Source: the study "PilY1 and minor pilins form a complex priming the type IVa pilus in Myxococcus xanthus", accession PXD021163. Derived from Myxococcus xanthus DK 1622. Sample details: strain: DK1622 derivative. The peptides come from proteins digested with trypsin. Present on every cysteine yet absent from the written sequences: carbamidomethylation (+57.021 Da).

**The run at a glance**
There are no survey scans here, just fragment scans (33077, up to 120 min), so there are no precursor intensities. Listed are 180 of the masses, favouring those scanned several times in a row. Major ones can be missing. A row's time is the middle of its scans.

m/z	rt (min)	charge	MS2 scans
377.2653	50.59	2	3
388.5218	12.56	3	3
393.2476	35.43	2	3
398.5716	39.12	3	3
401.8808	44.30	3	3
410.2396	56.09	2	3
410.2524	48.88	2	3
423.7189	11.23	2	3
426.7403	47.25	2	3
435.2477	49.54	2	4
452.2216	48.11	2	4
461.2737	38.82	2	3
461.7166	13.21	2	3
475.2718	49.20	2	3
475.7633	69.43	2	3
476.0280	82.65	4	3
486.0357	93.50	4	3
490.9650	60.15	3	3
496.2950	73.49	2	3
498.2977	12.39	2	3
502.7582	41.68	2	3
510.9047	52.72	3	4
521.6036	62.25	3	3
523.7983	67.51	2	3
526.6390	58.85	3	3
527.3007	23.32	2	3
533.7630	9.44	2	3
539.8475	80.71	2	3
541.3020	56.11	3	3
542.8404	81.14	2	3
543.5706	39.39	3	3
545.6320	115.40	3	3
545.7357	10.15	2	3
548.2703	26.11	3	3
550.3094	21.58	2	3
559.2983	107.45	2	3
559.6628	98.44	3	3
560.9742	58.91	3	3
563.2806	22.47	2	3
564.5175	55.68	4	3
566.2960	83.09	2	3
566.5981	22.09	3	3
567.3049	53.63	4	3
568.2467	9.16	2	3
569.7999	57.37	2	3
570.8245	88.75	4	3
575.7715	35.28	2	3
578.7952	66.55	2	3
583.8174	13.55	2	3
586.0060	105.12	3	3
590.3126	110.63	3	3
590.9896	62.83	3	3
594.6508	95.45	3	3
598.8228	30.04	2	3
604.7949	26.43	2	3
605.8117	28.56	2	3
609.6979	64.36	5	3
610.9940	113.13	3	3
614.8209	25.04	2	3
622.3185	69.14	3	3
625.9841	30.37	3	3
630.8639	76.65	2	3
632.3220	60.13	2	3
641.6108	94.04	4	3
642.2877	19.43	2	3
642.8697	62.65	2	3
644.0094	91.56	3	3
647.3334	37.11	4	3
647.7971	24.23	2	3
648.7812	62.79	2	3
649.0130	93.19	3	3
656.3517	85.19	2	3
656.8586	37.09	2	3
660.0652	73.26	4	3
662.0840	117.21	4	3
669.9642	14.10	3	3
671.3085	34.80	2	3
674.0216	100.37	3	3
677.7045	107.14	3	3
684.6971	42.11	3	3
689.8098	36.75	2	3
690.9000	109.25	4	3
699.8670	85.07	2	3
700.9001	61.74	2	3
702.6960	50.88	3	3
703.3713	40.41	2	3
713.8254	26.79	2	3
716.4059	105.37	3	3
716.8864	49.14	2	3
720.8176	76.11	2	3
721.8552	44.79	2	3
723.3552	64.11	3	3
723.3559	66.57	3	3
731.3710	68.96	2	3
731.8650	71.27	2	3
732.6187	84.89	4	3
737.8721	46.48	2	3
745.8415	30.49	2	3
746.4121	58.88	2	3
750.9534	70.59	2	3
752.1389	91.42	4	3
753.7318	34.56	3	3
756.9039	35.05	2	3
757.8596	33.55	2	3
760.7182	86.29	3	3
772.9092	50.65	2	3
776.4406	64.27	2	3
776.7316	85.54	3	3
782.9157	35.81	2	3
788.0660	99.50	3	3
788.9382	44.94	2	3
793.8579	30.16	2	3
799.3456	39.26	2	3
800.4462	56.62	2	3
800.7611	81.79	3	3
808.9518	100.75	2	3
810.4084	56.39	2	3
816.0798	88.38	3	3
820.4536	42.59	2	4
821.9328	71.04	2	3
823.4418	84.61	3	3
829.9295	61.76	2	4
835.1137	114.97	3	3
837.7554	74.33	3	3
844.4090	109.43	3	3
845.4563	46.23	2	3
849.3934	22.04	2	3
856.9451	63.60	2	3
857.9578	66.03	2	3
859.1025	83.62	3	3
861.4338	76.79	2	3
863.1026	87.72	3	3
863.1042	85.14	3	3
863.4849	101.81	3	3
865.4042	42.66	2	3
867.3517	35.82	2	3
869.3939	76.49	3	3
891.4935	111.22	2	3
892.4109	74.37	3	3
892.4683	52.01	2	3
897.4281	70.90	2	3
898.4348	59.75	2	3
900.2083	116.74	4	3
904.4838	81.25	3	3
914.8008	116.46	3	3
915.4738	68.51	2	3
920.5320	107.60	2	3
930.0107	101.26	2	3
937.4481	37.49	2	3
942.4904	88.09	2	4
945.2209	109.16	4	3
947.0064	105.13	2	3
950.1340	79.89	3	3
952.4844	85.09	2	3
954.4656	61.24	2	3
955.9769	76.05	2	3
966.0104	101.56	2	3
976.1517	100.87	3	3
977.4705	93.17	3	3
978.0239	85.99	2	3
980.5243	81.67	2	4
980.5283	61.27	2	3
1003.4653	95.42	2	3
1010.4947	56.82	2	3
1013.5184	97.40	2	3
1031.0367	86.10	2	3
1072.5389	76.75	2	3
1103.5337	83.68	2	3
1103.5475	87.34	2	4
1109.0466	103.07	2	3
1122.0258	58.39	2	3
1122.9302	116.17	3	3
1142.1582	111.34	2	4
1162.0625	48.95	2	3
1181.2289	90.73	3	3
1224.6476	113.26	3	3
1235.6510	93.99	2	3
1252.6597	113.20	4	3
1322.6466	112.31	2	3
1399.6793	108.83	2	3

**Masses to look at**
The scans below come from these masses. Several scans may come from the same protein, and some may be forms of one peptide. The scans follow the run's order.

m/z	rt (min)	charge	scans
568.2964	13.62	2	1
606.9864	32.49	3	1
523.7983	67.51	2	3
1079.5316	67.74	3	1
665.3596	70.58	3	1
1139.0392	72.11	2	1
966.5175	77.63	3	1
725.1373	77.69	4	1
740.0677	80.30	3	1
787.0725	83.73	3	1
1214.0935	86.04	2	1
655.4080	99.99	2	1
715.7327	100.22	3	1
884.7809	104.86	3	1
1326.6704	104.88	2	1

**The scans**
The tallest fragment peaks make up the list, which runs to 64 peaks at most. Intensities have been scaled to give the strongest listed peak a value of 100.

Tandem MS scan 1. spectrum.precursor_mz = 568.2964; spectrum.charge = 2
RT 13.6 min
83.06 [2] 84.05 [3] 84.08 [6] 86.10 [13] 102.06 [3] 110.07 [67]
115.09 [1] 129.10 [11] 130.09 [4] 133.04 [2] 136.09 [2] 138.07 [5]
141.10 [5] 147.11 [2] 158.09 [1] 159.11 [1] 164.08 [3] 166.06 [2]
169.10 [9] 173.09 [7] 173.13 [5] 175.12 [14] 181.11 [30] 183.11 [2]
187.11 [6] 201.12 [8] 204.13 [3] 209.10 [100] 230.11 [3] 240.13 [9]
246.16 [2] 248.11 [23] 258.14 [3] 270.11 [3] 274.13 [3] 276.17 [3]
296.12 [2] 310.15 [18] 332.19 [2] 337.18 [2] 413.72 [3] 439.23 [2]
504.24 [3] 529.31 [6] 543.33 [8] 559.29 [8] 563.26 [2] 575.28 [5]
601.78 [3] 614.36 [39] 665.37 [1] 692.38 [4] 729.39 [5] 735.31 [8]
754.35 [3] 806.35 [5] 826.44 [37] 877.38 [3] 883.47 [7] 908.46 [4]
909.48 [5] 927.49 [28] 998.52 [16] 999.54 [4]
First choice: HATPDAPAVTR
How sure: 99%
Protein: Acyltransferase (MXAN_4028, Q1D566)
Ions assigned: y1 = 175.12, y2 = 276.17, y5 = 543.33, y6 = 614.36, y7 = 729.39, y8 = 826.44, y8 2+ = 413.72, y9 = 927.49, y10 = 998.52, b2 = 209.10, b3 = 310.15, y1-NH3 = 158.09, y9-H2O = 909.48, a2 = 181.11, parent-H2O 2+ = 559.29, internal AP-CO = 141.10, internal AP = 169.10, internal AT = 173.09, internal VT-CO = 173.13, internal VT-H2O = 183.11, internal VT = 201.12, internal APA = 240.13, imm H = 110.07
Apparently also in the isolation window: VSAAAGDCEVR [z=2] - b2 = 187.11, b3 = 258.14, y4 = 563.26, y6 = 735.31, y7 = 806.35, y8 = 877.38

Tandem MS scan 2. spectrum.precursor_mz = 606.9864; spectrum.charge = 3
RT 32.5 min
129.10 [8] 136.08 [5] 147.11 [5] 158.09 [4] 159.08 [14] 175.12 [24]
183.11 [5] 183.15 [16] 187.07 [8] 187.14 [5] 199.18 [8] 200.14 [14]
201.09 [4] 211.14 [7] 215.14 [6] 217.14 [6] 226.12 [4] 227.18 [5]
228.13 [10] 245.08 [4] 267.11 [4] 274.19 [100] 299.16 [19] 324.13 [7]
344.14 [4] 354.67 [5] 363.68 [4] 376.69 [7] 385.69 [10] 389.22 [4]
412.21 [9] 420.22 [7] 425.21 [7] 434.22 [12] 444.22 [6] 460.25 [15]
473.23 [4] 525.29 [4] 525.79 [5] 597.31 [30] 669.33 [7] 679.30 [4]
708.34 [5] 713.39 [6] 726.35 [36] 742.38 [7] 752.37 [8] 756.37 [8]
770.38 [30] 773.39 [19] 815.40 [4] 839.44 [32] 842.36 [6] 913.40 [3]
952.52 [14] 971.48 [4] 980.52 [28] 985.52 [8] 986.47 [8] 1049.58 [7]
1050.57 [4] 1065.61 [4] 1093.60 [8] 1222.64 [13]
First choice: DATRPQTPIIEHADVR
How sure: 99%
Protein: Acyl-CoA dehydrogenase family protein (MXAN_0797, Q1DE63)
Ions assigned: y1 = 175.12, y2 = 274.19, y3 = 389.22, y4 = 460.25, y5 = 597.31, y5 2+ = 299.16, y6 = 726.35, y6 2+ = 363.68, y7 = 839.44, y7 2+ = 420.22, y8 = 952.52, y9 = 1049.58, y9 2+ = 525.29, b2 = 187.07, b4 = 444.22, b6 = 669.33, b7 = 770.38, b7 2+ = 385.69, b8 2+ = 434.22, b9 = 980.52, b10 = 1093.60, b11 = 1222.64, b14 2+ = 773.39, y1-NH3 = 158.09, y6-H2O = 708.34, y6-H2O 2+ = 354.67, b7-H2O = 752.37, b7-H2O 2+ = 376.69, b8-H2O 2+ = 425.21, a2 = 159.08, a7 = 742.38, a10 = 1065.61, internal PI-CO = 183.15, internal II-CO = 199.18, internal PI = 211.14, internal PQ = 226.12, internal II = 227.18, internal EH = 267.11, internal HAD = 324.13

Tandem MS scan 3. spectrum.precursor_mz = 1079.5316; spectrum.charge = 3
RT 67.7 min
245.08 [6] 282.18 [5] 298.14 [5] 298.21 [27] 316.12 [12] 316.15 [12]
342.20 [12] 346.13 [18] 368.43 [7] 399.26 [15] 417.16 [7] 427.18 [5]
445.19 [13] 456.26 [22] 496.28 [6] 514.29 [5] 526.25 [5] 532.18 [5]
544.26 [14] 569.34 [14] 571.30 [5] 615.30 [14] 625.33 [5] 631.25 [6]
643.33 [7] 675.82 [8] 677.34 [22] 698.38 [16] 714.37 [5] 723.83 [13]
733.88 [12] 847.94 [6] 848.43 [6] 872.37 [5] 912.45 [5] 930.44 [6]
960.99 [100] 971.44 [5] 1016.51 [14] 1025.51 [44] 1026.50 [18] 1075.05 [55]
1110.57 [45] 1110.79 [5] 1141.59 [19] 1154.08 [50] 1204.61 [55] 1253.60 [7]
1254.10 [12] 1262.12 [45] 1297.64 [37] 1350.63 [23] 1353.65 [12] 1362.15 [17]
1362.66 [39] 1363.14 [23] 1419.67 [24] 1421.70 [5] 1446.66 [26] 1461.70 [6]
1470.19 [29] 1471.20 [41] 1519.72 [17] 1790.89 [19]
First choice: VVVTDEADTSAVEPEVELPDATRDELPPSR
How sure: 99%
Protein: Acyltransferase (MXAN_4028, Q1D566)
Ions assigned: y4 = 456.26, y5 = 569.34, y6 = 698.38, y10 = 1141.59, y10 2+ = 571.30, y12 2+ = 677.34, y13 2+ = 733.88, y15 2+ = 847.94, y16 2+ = 912.45, y17 2+ = 960.99, y18 2+ = 1025.51, y19 2+ = 1075.05, y20 2+ = 1110.57, y21 2+ = 1154.08, y22 2+ = 1204.61, y23 2+ = 1262.12, y24 2+ = 1297.64, y25 2+ = 1362.15, y26 2+ = 1419.67, y27 2+ = 1470.19, y28 2+ = 1519.72, b3 = 298.21, b4 = 399.26, b5 = 514.29, b6 = 643.33, b7 = 714.37, b9 = 930.44, y18-H2O 2+ = 1016.51, y23-NH3 2+ = 1253.60, y27-NH3 2+ = 1461.70, b5-H2O = 496.28, b6-H2O = 625.33, internal DE = 245.08, internal VTD-H2O = 298.14, internal DEA = 316.12, internal VTD = 316.15, internal VEL = 342.20, internal TDE = 346.13, internal TDEA = 417.16, internal VTDE = 445.19, y23-NH3 2+ isotope = 1254.10, y25 2+ isotope = 1362.66

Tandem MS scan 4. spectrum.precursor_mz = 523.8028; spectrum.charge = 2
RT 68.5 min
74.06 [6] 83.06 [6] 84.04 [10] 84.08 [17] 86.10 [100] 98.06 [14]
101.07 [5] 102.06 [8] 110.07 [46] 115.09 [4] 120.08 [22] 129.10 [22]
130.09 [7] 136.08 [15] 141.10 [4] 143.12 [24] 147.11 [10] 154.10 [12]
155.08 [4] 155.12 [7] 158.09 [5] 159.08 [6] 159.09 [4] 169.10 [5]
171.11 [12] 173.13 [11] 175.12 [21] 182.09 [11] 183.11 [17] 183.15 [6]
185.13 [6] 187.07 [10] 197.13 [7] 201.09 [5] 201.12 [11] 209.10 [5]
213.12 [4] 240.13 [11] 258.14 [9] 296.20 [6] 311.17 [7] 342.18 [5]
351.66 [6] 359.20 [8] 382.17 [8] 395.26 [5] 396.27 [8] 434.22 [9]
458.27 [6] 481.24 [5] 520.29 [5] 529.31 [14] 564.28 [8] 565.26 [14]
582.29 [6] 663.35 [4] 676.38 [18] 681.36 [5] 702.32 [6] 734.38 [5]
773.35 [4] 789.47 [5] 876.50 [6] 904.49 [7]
First choice: GISLFAVPSR
How sure: 99%
Protein: Acyl-CoA dehydrogenase family protein (MXAN_0797, Q1DE63)
Ions assigned: y1 = 175.12, y3 = 359.20, y4 = 458.27, y5 = 529.31, y6 = 676.38, y7 = 789.47, y8 = 876.50, b2 = 171.11, b3 = 258.14, y1-NH3 = 158.09, y3-NH3 = 342.18, b3-H2O = 240.13, a2 = 143.12, imm L/I = 86.10, imm F = 120.08

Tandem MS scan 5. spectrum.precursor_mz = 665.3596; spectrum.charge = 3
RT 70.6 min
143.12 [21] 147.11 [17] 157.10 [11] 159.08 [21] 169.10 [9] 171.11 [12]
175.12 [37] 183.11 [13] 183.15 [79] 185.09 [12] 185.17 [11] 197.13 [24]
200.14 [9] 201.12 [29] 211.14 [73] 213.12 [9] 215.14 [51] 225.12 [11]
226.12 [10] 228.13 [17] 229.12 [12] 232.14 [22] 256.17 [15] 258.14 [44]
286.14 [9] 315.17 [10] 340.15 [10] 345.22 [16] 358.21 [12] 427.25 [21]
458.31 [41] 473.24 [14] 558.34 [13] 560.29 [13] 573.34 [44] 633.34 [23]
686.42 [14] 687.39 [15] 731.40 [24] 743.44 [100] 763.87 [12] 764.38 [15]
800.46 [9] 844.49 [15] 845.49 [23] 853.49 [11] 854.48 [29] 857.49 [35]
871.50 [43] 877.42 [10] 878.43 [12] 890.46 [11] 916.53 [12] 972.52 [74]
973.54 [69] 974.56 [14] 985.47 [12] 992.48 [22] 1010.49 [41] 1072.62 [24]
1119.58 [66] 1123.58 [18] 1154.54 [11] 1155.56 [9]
First choice: LNSIHEGTTGIQGLDLLGR
How sure: 99%
Protein: Acyl-CoA dehydrogenase family protein (MXAN_0797, Q1DE63)
Ions assigned: y1 = 175.12, y2 = 232.14, y3 = 345.22, y4 = 458.31, y5 = 573.34, y6 = 686.42, y7 = 743.44, y8 = 871.50, b2 = 228.13, b3 = 315.17, b10 = 1010.49, b11 = 1123.58, y8-H2O = 853.49, y8-NH3 = 854.48, y8-H2O 2+ = 427.25, b10-H2O = 992.48, a2 = 200.14, internal GLD = 286.14
Apparently also in the isolation window: EIDLENKFENMGAQMVK [z=3] - y1 = 147.11, y6 = 633.34, y7 = 764.38, y8 = 878.43, y10 = 1154.54

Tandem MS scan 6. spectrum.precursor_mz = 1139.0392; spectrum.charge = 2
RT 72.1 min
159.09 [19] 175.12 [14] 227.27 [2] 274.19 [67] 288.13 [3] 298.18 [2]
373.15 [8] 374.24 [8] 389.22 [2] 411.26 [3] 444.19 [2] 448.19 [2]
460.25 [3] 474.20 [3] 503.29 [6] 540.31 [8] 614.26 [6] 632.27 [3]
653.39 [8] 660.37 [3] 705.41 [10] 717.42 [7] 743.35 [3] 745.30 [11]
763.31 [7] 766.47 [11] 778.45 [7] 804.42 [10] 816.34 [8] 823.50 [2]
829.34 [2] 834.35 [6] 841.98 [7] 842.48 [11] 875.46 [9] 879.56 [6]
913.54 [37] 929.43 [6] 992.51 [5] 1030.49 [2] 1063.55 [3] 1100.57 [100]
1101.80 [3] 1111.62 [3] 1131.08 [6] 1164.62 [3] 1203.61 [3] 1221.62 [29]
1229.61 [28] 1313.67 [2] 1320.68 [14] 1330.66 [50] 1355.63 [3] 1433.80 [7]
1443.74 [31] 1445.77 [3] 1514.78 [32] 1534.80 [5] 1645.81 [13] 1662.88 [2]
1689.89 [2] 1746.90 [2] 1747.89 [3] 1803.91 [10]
First choice: GEWTGTMALTEPQAGSSLADVR
How sure: 99%
Protein: Acyl-CoA dehydrogenase family protein (MXAN_0797, Q1DE63)
Ions assigned: y1 = 175.12, y2 = 274.19, y3 = 389.22, y4 = 460.25, y6 = 660.37, y8 = 804.42, y9 = 875.46, y11 = 1100.57, y12 = 1229.61, y13 = 1330.66, y14 = 1443.74, y15 = 1514.78, y16 = 1645.81, y17 = 1746.90, y18 = 1803.91, b3 = 373.15, b4 = 474.20, b6 = 632.27, b7 = 763.31, b8 = 834.35, b6-H2O = 614.26, b7-H2O = 745.30, b8-H2O = 816.34, b9-H2O = 929.43, internal WT = 288.13, imm W = 159.09, y17 isotope = 1747.89

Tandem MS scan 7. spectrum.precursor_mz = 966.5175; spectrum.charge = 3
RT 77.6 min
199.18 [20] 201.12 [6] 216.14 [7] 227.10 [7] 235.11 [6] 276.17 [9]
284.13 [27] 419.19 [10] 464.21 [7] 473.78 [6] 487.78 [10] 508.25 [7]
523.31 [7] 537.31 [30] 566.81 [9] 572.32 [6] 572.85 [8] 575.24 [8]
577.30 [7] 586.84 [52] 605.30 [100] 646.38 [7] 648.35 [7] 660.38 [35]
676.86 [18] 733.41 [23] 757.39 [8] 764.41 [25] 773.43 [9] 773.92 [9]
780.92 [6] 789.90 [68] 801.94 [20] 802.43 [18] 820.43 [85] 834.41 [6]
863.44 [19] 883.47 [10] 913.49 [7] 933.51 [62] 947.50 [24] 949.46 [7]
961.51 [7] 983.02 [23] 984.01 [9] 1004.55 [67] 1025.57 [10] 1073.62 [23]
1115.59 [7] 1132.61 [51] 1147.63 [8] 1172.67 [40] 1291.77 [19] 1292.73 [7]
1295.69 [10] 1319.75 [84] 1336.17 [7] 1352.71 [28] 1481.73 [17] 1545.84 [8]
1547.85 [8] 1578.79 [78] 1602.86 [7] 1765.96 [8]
First choice: LLDEHRPLVVFPEGYQALSKPFGER
How sure: 99%
Protein: Acyltransferase (MXAN_4028, Q1D566)
Ions assigned: y4 = 508.25, y5 = 605.30, y6 = 733.41, y7 = 820.43, y8 = 933.51, y9 = 1004.55, y10 = 1132.61, y10 2+ = 566.81, y11 = 1295.69, y11 2+ = 648.35, y12 = 1352.71, y12 2+ = 676.86, y13 = 1481.73, y14 = 1578.79, y14 2+ = 789.90, y15 2+ = 863.44, y23 2+ = 1336.17, b6 = 764.41, b8 2+ = 487.78, b9 = 1073.62, b9 2+ = 537.31, b10 = 1172.67, b10 2+ = 586.84, b11 = 1319.75, b11 2+ = 660.38, b13 = 1545.84, b13 2+ = 773.43, b14 = 1602.86, b14 2+ = 801.94, b15 = 1765.96, b15 2+ = 883.47, b16 2+ = 947.50, b17 2+ = 983.02, y7-H2O = 802.43, y10-NH3 = 1115.59, a2 = 199.18, internal LS = 201.12, internal SK = 216.14, internal PE = 227.10, internal PEG = 284.13, internal PEGYQ = 575.24

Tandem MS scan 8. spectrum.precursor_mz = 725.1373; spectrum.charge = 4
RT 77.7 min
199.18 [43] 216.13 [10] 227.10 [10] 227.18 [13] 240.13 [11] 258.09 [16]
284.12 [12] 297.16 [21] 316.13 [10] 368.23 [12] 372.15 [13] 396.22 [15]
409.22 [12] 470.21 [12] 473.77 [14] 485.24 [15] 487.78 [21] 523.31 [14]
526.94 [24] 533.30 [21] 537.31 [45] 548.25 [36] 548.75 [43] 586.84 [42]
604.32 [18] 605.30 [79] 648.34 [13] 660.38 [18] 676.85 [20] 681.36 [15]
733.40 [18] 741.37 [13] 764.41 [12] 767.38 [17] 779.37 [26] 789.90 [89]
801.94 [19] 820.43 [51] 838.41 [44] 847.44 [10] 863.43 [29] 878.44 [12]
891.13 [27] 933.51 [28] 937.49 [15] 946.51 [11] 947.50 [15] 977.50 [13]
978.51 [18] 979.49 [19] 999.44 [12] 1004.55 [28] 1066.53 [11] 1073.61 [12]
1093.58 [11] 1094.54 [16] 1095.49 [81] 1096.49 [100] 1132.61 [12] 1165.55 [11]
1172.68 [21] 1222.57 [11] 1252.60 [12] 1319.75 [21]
Same neutral mass as scan 7, at another charge and at about the same time. The peaks in common include scan 7's y7, y8, y9, y10, y11 2+, y12 2+, y14 2+ and y15 2+.
First choice: LLDEHRPLVVFPEGYQALSKPFGER
How sure: 99%
Protein: Acyltransferase (MXAN_4028, Q1D566)
Ions assigned: y5 = 605.30, y6 = 733.40, y7 = 820.43, y8 = 933.51, y9 = 1004.55, y10 = 1132.61, y11 2+ = 648.34, y12 2+ = 676.85, y13 2+ = 741.37, y14 2+ = 789.90, y14 3+ = 526.94, y15 2+ = 863.43, y23 3+ = 891.13, b2 = 227.18, b6 = 764.41, b8 2+ = 487.78, b9 = 1073.61, b9 2+ = 537.31, b10 = 1172.68, b10 2+ = 586.84, b11 = 1319.75, b11 2+ = 660.38, b14 2+ = 801.94, b16 2+ = 947.50, a2 = 199.18, internal SK = 216.13, internal PE = 227.10, internal PEG = 284.12
Apparently also in the isolation window: NAADLPVPAAGVPCISNDSFR [z=3] - b4 = 372.15, y3 = 409.22, b5 = 485.24, b7 = 681.36, b11 = 977.50, y9 = 1095.49

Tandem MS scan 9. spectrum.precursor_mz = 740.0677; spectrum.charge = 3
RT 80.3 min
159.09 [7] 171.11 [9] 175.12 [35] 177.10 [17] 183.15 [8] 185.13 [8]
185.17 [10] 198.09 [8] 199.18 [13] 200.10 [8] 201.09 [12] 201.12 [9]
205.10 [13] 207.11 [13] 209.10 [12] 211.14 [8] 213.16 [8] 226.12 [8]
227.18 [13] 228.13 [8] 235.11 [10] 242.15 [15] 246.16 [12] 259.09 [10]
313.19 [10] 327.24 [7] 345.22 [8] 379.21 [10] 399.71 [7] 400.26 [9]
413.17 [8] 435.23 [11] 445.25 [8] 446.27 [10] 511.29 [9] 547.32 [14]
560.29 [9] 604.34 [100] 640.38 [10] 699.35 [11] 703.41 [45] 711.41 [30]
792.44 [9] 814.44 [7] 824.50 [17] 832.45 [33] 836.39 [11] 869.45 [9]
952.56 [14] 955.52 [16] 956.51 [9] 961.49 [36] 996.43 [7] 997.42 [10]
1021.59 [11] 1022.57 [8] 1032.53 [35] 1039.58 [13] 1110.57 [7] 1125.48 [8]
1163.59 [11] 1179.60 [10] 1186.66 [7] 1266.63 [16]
First choice: KVVAGGGAALQSFAEEVGTTVAR
How sure: 99%
Protein: Acyl-CoA dehydrogenase family protein (MXAN_0797, Q1DE63)
Ions assigned: y1 = 175.12, y2 = 246.16, y3 = 345.22, y4 = 446.27, y5 = 547.32, y6 = 604.34, y7 = 703.41, y8 = 832.45, y9 = 961.49, y10 = 1032.53, y11 = 1179.60, y12 = 1266.63, b3 = 327.24, b8 = 640.38, b9 = 711.41, b10 = 824.50, b11 = 952.56, b12 = 1039.58, b13 = 1186.66, y8-H2O = 814.44, b2-NH3 = 211.14, b12-H2O = 1021.59, b12-NH3 = 1022.57, b12-H2O 2+ = 511.29, internal VA = 171.11, internal AL = 185.13, internal GAA = 200.10, internal AE = 201.09, internal TV = 201.12, internal SF-CO = 207.11, internal VAG = 228.13, internal SF = 235.11, internal LQ = 242.15, internal EE = 259.09, internal ALQ = 313.19

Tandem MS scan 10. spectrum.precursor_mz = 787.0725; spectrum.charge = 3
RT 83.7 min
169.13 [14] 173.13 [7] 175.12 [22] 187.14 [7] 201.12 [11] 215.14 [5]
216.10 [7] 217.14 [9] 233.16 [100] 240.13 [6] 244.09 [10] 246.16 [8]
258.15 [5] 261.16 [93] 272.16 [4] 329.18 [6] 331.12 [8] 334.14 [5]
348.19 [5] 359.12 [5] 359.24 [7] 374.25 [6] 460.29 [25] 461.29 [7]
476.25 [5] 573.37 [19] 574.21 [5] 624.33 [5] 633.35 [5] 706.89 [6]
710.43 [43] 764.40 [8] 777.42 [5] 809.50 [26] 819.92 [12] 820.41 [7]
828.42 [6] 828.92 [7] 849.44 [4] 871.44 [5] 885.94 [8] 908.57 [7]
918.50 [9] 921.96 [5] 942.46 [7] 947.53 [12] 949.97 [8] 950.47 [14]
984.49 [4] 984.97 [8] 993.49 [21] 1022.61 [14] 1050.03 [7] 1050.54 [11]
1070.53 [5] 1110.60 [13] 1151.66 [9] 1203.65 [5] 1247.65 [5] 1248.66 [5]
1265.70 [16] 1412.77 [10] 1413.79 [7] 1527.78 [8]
First choice: IFISGADQDFNENVVHLTLAR
How sure: 99%
Protein: Acyl-CoA dehydrogenase family protein (MXAN_0797, Q1DE63)
Ions assigned: y1 = 175.12, y2 = 246.16, y3 = 359.24, y4 = 460.29, y5 = 573.37, y6 = 710.43, y7 = 809.50, y8 = 908.57, y9 = 1022.61, y10 = 1151.66, y11 = 1265.70, y11 2+ = 633.35, y12 = 1412.77, y12 2+ = 706.89, y13 = 1527.78, y13 2+ = 764.40, y14 2+ = 828.42, y15 2+ = 885.94, y17 2+ = 949.97, y18 2+ = 993.49, y19 2+ = 1050.03, b2 = 261.16, b3 = 374.25, b17 2+ = 950.47, y14-NH3 2+ = 819.92, y18-NH3 2+ = 984.97, a2 = 233.16, internal IS-CO = 173.13, internal LT-CO = 187.14, internal IS = 201.12, internal LT = 215.14, internal SGA = 216.10, internal ISG-H2O = 240.13, internal DQ = 244.09, internal ISG = 258.15, internal ISGA = 329.18, internal SGAD = 331.12, internal FIS = 348.19, internal DQD = 359.12, y14 2+ isotope = 828.92, y19 2+ isotope = 1050.54

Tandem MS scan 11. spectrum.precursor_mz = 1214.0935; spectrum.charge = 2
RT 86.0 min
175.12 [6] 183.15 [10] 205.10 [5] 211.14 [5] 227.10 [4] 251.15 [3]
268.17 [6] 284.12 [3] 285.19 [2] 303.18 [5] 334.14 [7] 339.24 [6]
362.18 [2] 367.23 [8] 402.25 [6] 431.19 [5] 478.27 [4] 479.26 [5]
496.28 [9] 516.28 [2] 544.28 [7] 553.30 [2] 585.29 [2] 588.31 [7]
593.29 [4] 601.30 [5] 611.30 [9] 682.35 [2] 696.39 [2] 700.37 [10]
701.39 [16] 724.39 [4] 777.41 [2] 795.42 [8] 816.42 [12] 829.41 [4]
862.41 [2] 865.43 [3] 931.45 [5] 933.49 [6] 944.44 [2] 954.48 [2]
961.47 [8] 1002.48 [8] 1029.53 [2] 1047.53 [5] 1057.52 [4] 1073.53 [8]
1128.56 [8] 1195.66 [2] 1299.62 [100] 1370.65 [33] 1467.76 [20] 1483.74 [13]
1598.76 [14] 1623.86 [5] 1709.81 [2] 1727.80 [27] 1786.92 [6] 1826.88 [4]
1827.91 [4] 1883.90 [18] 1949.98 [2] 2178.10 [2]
First choice: FGEPIGVEDLAPEAADDLGEVQR
How sure: 99%
Protein: Acyltransferase (MXAN_4028, Q1D566)
Ions assigned: y1 = 175.12, y2 = 303.18, y3 = 402.25, y5 = 588.31, y6 = 701.39, y7 = 816.42, y8 = 931.45, y9 = 1002.48, y10 = 1073.53, y12 = 1299.62, y13 = 1370.65, y14 = 1483.74, y15 = 1598.76, y16 = 1727.80, y17 = 1826.88, y18 = 1883.90, y20 2+ = 1047.53, b2 = 205.10, b3 = 334.14, b4 = 431.19, b5 = 544.28, b6 = 601.30, b7 = 700.37, b8 = 829.41, b9 = 944.44, b10 = 1057.52, b11 = 1128.56, y16-H2O = 1709.81, b7-H2O = 682.35, a5 = 516.28, a10 = 1029.53, internal PI-CO = 183.15, internal PI = 211.14, internal EP = 227.10, internal PIG = 268.17, internal GEP = 284.12, internal PIGV = 367.23, internal PIGVE = 496.28, internal PIGVED = 611.30

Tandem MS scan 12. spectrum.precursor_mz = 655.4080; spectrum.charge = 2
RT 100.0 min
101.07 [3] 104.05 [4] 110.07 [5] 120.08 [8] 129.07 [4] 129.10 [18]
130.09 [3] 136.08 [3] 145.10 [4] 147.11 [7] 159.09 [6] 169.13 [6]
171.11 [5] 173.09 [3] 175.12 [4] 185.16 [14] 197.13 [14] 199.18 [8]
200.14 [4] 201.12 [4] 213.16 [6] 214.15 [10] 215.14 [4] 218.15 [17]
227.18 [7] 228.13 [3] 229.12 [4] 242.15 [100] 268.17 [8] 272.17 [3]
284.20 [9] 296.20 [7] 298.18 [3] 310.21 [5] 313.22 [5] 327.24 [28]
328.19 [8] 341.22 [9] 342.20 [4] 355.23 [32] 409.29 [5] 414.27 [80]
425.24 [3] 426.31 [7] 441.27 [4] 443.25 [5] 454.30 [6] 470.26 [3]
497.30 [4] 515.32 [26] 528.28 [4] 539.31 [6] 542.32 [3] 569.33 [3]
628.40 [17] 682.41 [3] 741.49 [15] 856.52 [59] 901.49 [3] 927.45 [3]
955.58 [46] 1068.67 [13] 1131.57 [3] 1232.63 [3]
First choice: AGLLVDLLTPVAK
How sure: 99%
Protein: Acyl-CoA dehydrogenase family protein (MXAN_0797, Q1DE63)
Ions assigned: y1 = 147.11, y2 = 218.15, y4 = 414.27, y5 = 515.32, y6 = 628.40, y7 = 741.49, y8 = 856.52, y9 = 955.58, y10 = 1068.67, b2 = 129.07, b3 = 242.15, b4 = 355.23, b5 = 454.30, b6 = 569.33, b7 = 682.41, y1-H2O = 129.10, y1-NH3 = 130.09, y2-H2O = 200.14, y2-NH3 = 201.12, y5-H2O = 497.30, a2 = 101.07, a3 = 214.15, a4 = 327.24, a5 = 426.31, internal PV-CO = 169.13, internal GL = 171.11, internal LV-CO = 185.16, internal PV = 197.13, internal LL-CO = 199.18, internal LV = 213.16, internal LT = 215.14, internal LL = 227.18, internal DL = 229.12, internal PVA = 268.17, internal GLL = 284.20, internal TPV = 298.18, internal LVD = 328.19, internal DLL = 342.20, internal LLVD = 441.27, internal DLLT = 443.25

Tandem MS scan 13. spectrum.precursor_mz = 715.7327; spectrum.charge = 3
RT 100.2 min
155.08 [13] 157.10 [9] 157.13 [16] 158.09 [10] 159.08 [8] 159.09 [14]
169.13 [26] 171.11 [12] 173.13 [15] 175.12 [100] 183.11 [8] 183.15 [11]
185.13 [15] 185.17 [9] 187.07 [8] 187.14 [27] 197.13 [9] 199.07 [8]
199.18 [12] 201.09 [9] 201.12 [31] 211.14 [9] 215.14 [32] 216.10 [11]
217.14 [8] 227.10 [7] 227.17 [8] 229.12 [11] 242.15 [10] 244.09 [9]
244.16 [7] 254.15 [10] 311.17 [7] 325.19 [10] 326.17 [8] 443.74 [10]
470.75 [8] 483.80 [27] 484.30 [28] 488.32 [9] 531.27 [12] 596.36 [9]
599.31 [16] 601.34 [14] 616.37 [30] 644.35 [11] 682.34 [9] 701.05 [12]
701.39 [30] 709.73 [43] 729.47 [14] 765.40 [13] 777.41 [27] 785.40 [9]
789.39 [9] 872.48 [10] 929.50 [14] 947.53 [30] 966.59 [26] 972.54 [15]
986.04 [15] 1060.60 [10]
First choice: LTERTREAIQSMLQSLLR
How sure: 99%
Protein: Acyltransferase (MXAN_4028, Q1D566)
Ions assigned: y1 = 175.12, y4 = 488.32, y5 = 616.37, y6 = 729.47, y8 = 947.53, b2 = 215.14, b5 = 601.34, b7 2+ = 443.74, b13 2+ = 765.40, b16 2+ = 929.50, b17 2+ = 986.04, y1-NH3 = 158.09, b2-H2O = 197.13, b3-H2O = 326.17, b8-NH3 2+ = 470.75, a2 = 187.14, parent-H2O 3+ = 709.73

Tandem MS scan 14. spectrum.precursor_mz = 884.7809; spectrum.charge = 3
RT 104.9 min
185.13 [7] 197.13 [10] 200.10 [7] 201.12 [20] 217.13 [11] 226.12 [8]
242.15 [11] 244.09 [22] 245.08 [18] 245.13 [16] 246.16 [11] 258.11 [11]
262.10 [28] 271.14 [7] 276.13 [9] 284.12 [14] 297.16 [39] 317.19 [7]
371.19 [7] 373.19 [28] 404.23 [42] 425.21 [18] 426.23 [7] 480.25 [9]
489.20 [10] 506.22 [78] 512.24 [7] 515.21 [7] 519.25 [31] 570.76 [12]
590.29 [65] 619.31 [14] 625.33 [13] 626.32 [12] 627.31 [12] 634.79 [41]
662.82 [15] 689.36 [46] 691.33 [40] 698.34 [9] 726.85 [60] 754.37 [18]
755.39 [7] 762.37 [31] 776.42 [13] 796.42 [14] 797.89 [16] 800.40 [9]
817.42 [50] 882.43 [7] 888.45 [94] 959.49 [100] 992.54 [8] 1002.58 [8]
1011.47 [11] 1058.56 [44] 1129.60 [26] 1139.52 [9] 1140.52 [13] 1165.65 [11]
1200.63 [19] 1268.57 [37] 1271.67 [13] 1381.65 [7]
First choice: GAPAQSLEQEQELAAAVAAQVADSAAR
How sure: 99%
Protein: Acyltransferase (MXAN_4028, Q1D566)
Ions assigned: y2 = 246.16, y3 = 317.19, y4 = 404.23, y5 = 519.25, y6 = 590.29, y7 = 689.36, y8 = 817.42, y9 = 888.45, y10 = 959.49, y10 2+ = 480.25, y11 = 1058.56, y12 = 1129.60, y13 = 1200.63, y14 = 1271.67, b3 = 226.12, b4 = 297.16, b5 = 425.21, b6 = 512.24, b7 = 625.33, b8 = 754.37, b9 = 882.43, b10 = 1011.47, b12 = 1268.57, b13 = 1381.65, internal LA = 185.13, internal AQ = 200.10, internal SL = 201.12, internal AAV = 242.15, internal EQ = 258.11, internal AAQ = 271.14, internal LEQ = 371.19, internal EQEQ = 515.21

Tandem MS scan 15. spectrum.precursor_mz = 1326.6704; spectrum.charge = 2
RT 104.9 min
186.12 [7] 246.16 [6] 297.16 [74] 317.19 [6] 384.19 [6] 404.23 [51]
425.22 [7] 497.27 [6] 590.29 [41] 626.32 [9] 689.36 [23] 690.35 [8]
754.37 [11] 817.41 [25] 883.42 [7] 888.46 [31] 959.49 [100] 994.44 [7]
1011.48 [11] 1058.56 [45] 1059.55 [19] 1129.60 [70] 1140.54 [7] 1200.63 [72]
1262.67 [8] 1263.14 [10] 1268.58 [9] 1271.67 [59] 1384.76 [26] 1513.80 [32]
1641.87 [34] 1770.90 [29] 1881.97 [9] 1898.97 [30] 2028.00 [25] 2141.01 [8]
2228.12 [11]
The same neutral mass as scan 14, at another charge and at about the same time. Recurring here: scan 14's y7, y8, y9, y10, y11, y12, y13 and y14.
First choice: GAPAQSLEQEQELAAAVAAQVADSAAR
How sure: 99%
Protein: Acyltransferase (MXAN_4028, Q1D566)
Ions assigned: y2 = 246.16, y3 = 317.19, y4 = 404.23, y6 = 590.29, y7 = 689.36, y8 = 817.41, y9 = 888.46, y10 = 959.49, y11 = 1058.56, y12 = 1129.60, y13 = 1200.63, y14 = 1271.67, y15 = 1384.76, y16 = 1513.80, y17 = 1641.87, y18 = 1770.90, y19 = 1898.97, y20 = 2028.00, y22 = 2228.12, b4 = 297.16, b5 = 425.22, b8 = 754.37, b10 = 1011.48, b12 = 1268.58, b10-NH3 = 994.44, internal PAQS = 384.19, internal PAQSL = 497.27, internal PAQSLE = 626.32

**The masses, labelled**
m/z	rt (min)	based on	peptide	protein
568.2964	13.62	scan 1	HATPDAPAVTR	Acyltransferase (Q1D566)
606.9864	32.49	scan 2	DATRPQTPIIEHADVR	Acyl-CoA dehydrogenase family protein (Q1DE63)
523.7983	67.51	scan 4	GISLFAVPSR	Acyl-CoA dehydrogenase family protein (Q1DE63)
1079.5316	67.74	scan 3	VVVTDEADTSAVEPEVELPDATRDELPPSR	Acyltransferase (Q1D566)
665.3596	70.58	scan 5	LNSIHEGTTGIQGLDLLGR	Acyl-CoA dehydrogenase family protein (Q1DE63)
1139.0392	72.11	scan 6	GEWTGTMALTEPQAGSSLADVR	Acyl-CoA dehydrogenase family protein (Q1DE63)
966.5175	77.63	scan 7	LLDEHRPLVVFPEGYQALSKPFGER	Acyltransferase (Q1D566)
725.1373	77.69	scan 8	LLDEHRPLVVFPEGYQALSKPFGER	Acyltransferase (Q1D566)
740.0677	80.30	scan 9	KVVAGGGAALQSFAEEVGTTVAR	Acyl-CoA dehydrogenase family protein (Q1DE63)
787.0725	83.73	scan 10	IFISGADQDFNENVVHLTLAR	Acyl-CoA dehydrogenase family protein (Q1DE63)
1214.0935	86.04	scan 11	FGEPIGVEDLAPEAADDLGEVQR	Acyltransferase (Q1D566)
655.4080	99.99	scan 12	AGLLVDLLTPVAK	Acyl-CoA dehydrogenase family protein (Q1DE63)
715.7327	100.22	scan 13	LTERTREAIQSMLQSLLR	Acyltransferase (Q1D566)
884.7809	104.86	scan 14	GAPAQSLEQEQELAAAVAAQVADSAAR	Acyltransferase (Q1D566)
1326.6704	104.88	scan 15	GAPAQSLEQEQELAAAVAAQVADSAAR	Acyltransferase (Q1D566)

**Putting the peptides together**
- Scans 1, 3, 7, 8, 11, 13, 14 and 15: 6 peptides of Acyltransferase (MXAN_4028, Q1D566). These scans cover residues 156-182, 192-202, 211-240, 433-457 and 525-565 of its 573 residues.
- Scans 2, 4, 5, 6, 9, 10 and 12: 7 peptides of Acyl-CoA dehydrogenase family protein (MXAN_0797, Q1DE63). These scans cover residues 161-182, 200-220, 230-239, 336-351, 390-402 and 440-481 of its 602 residues.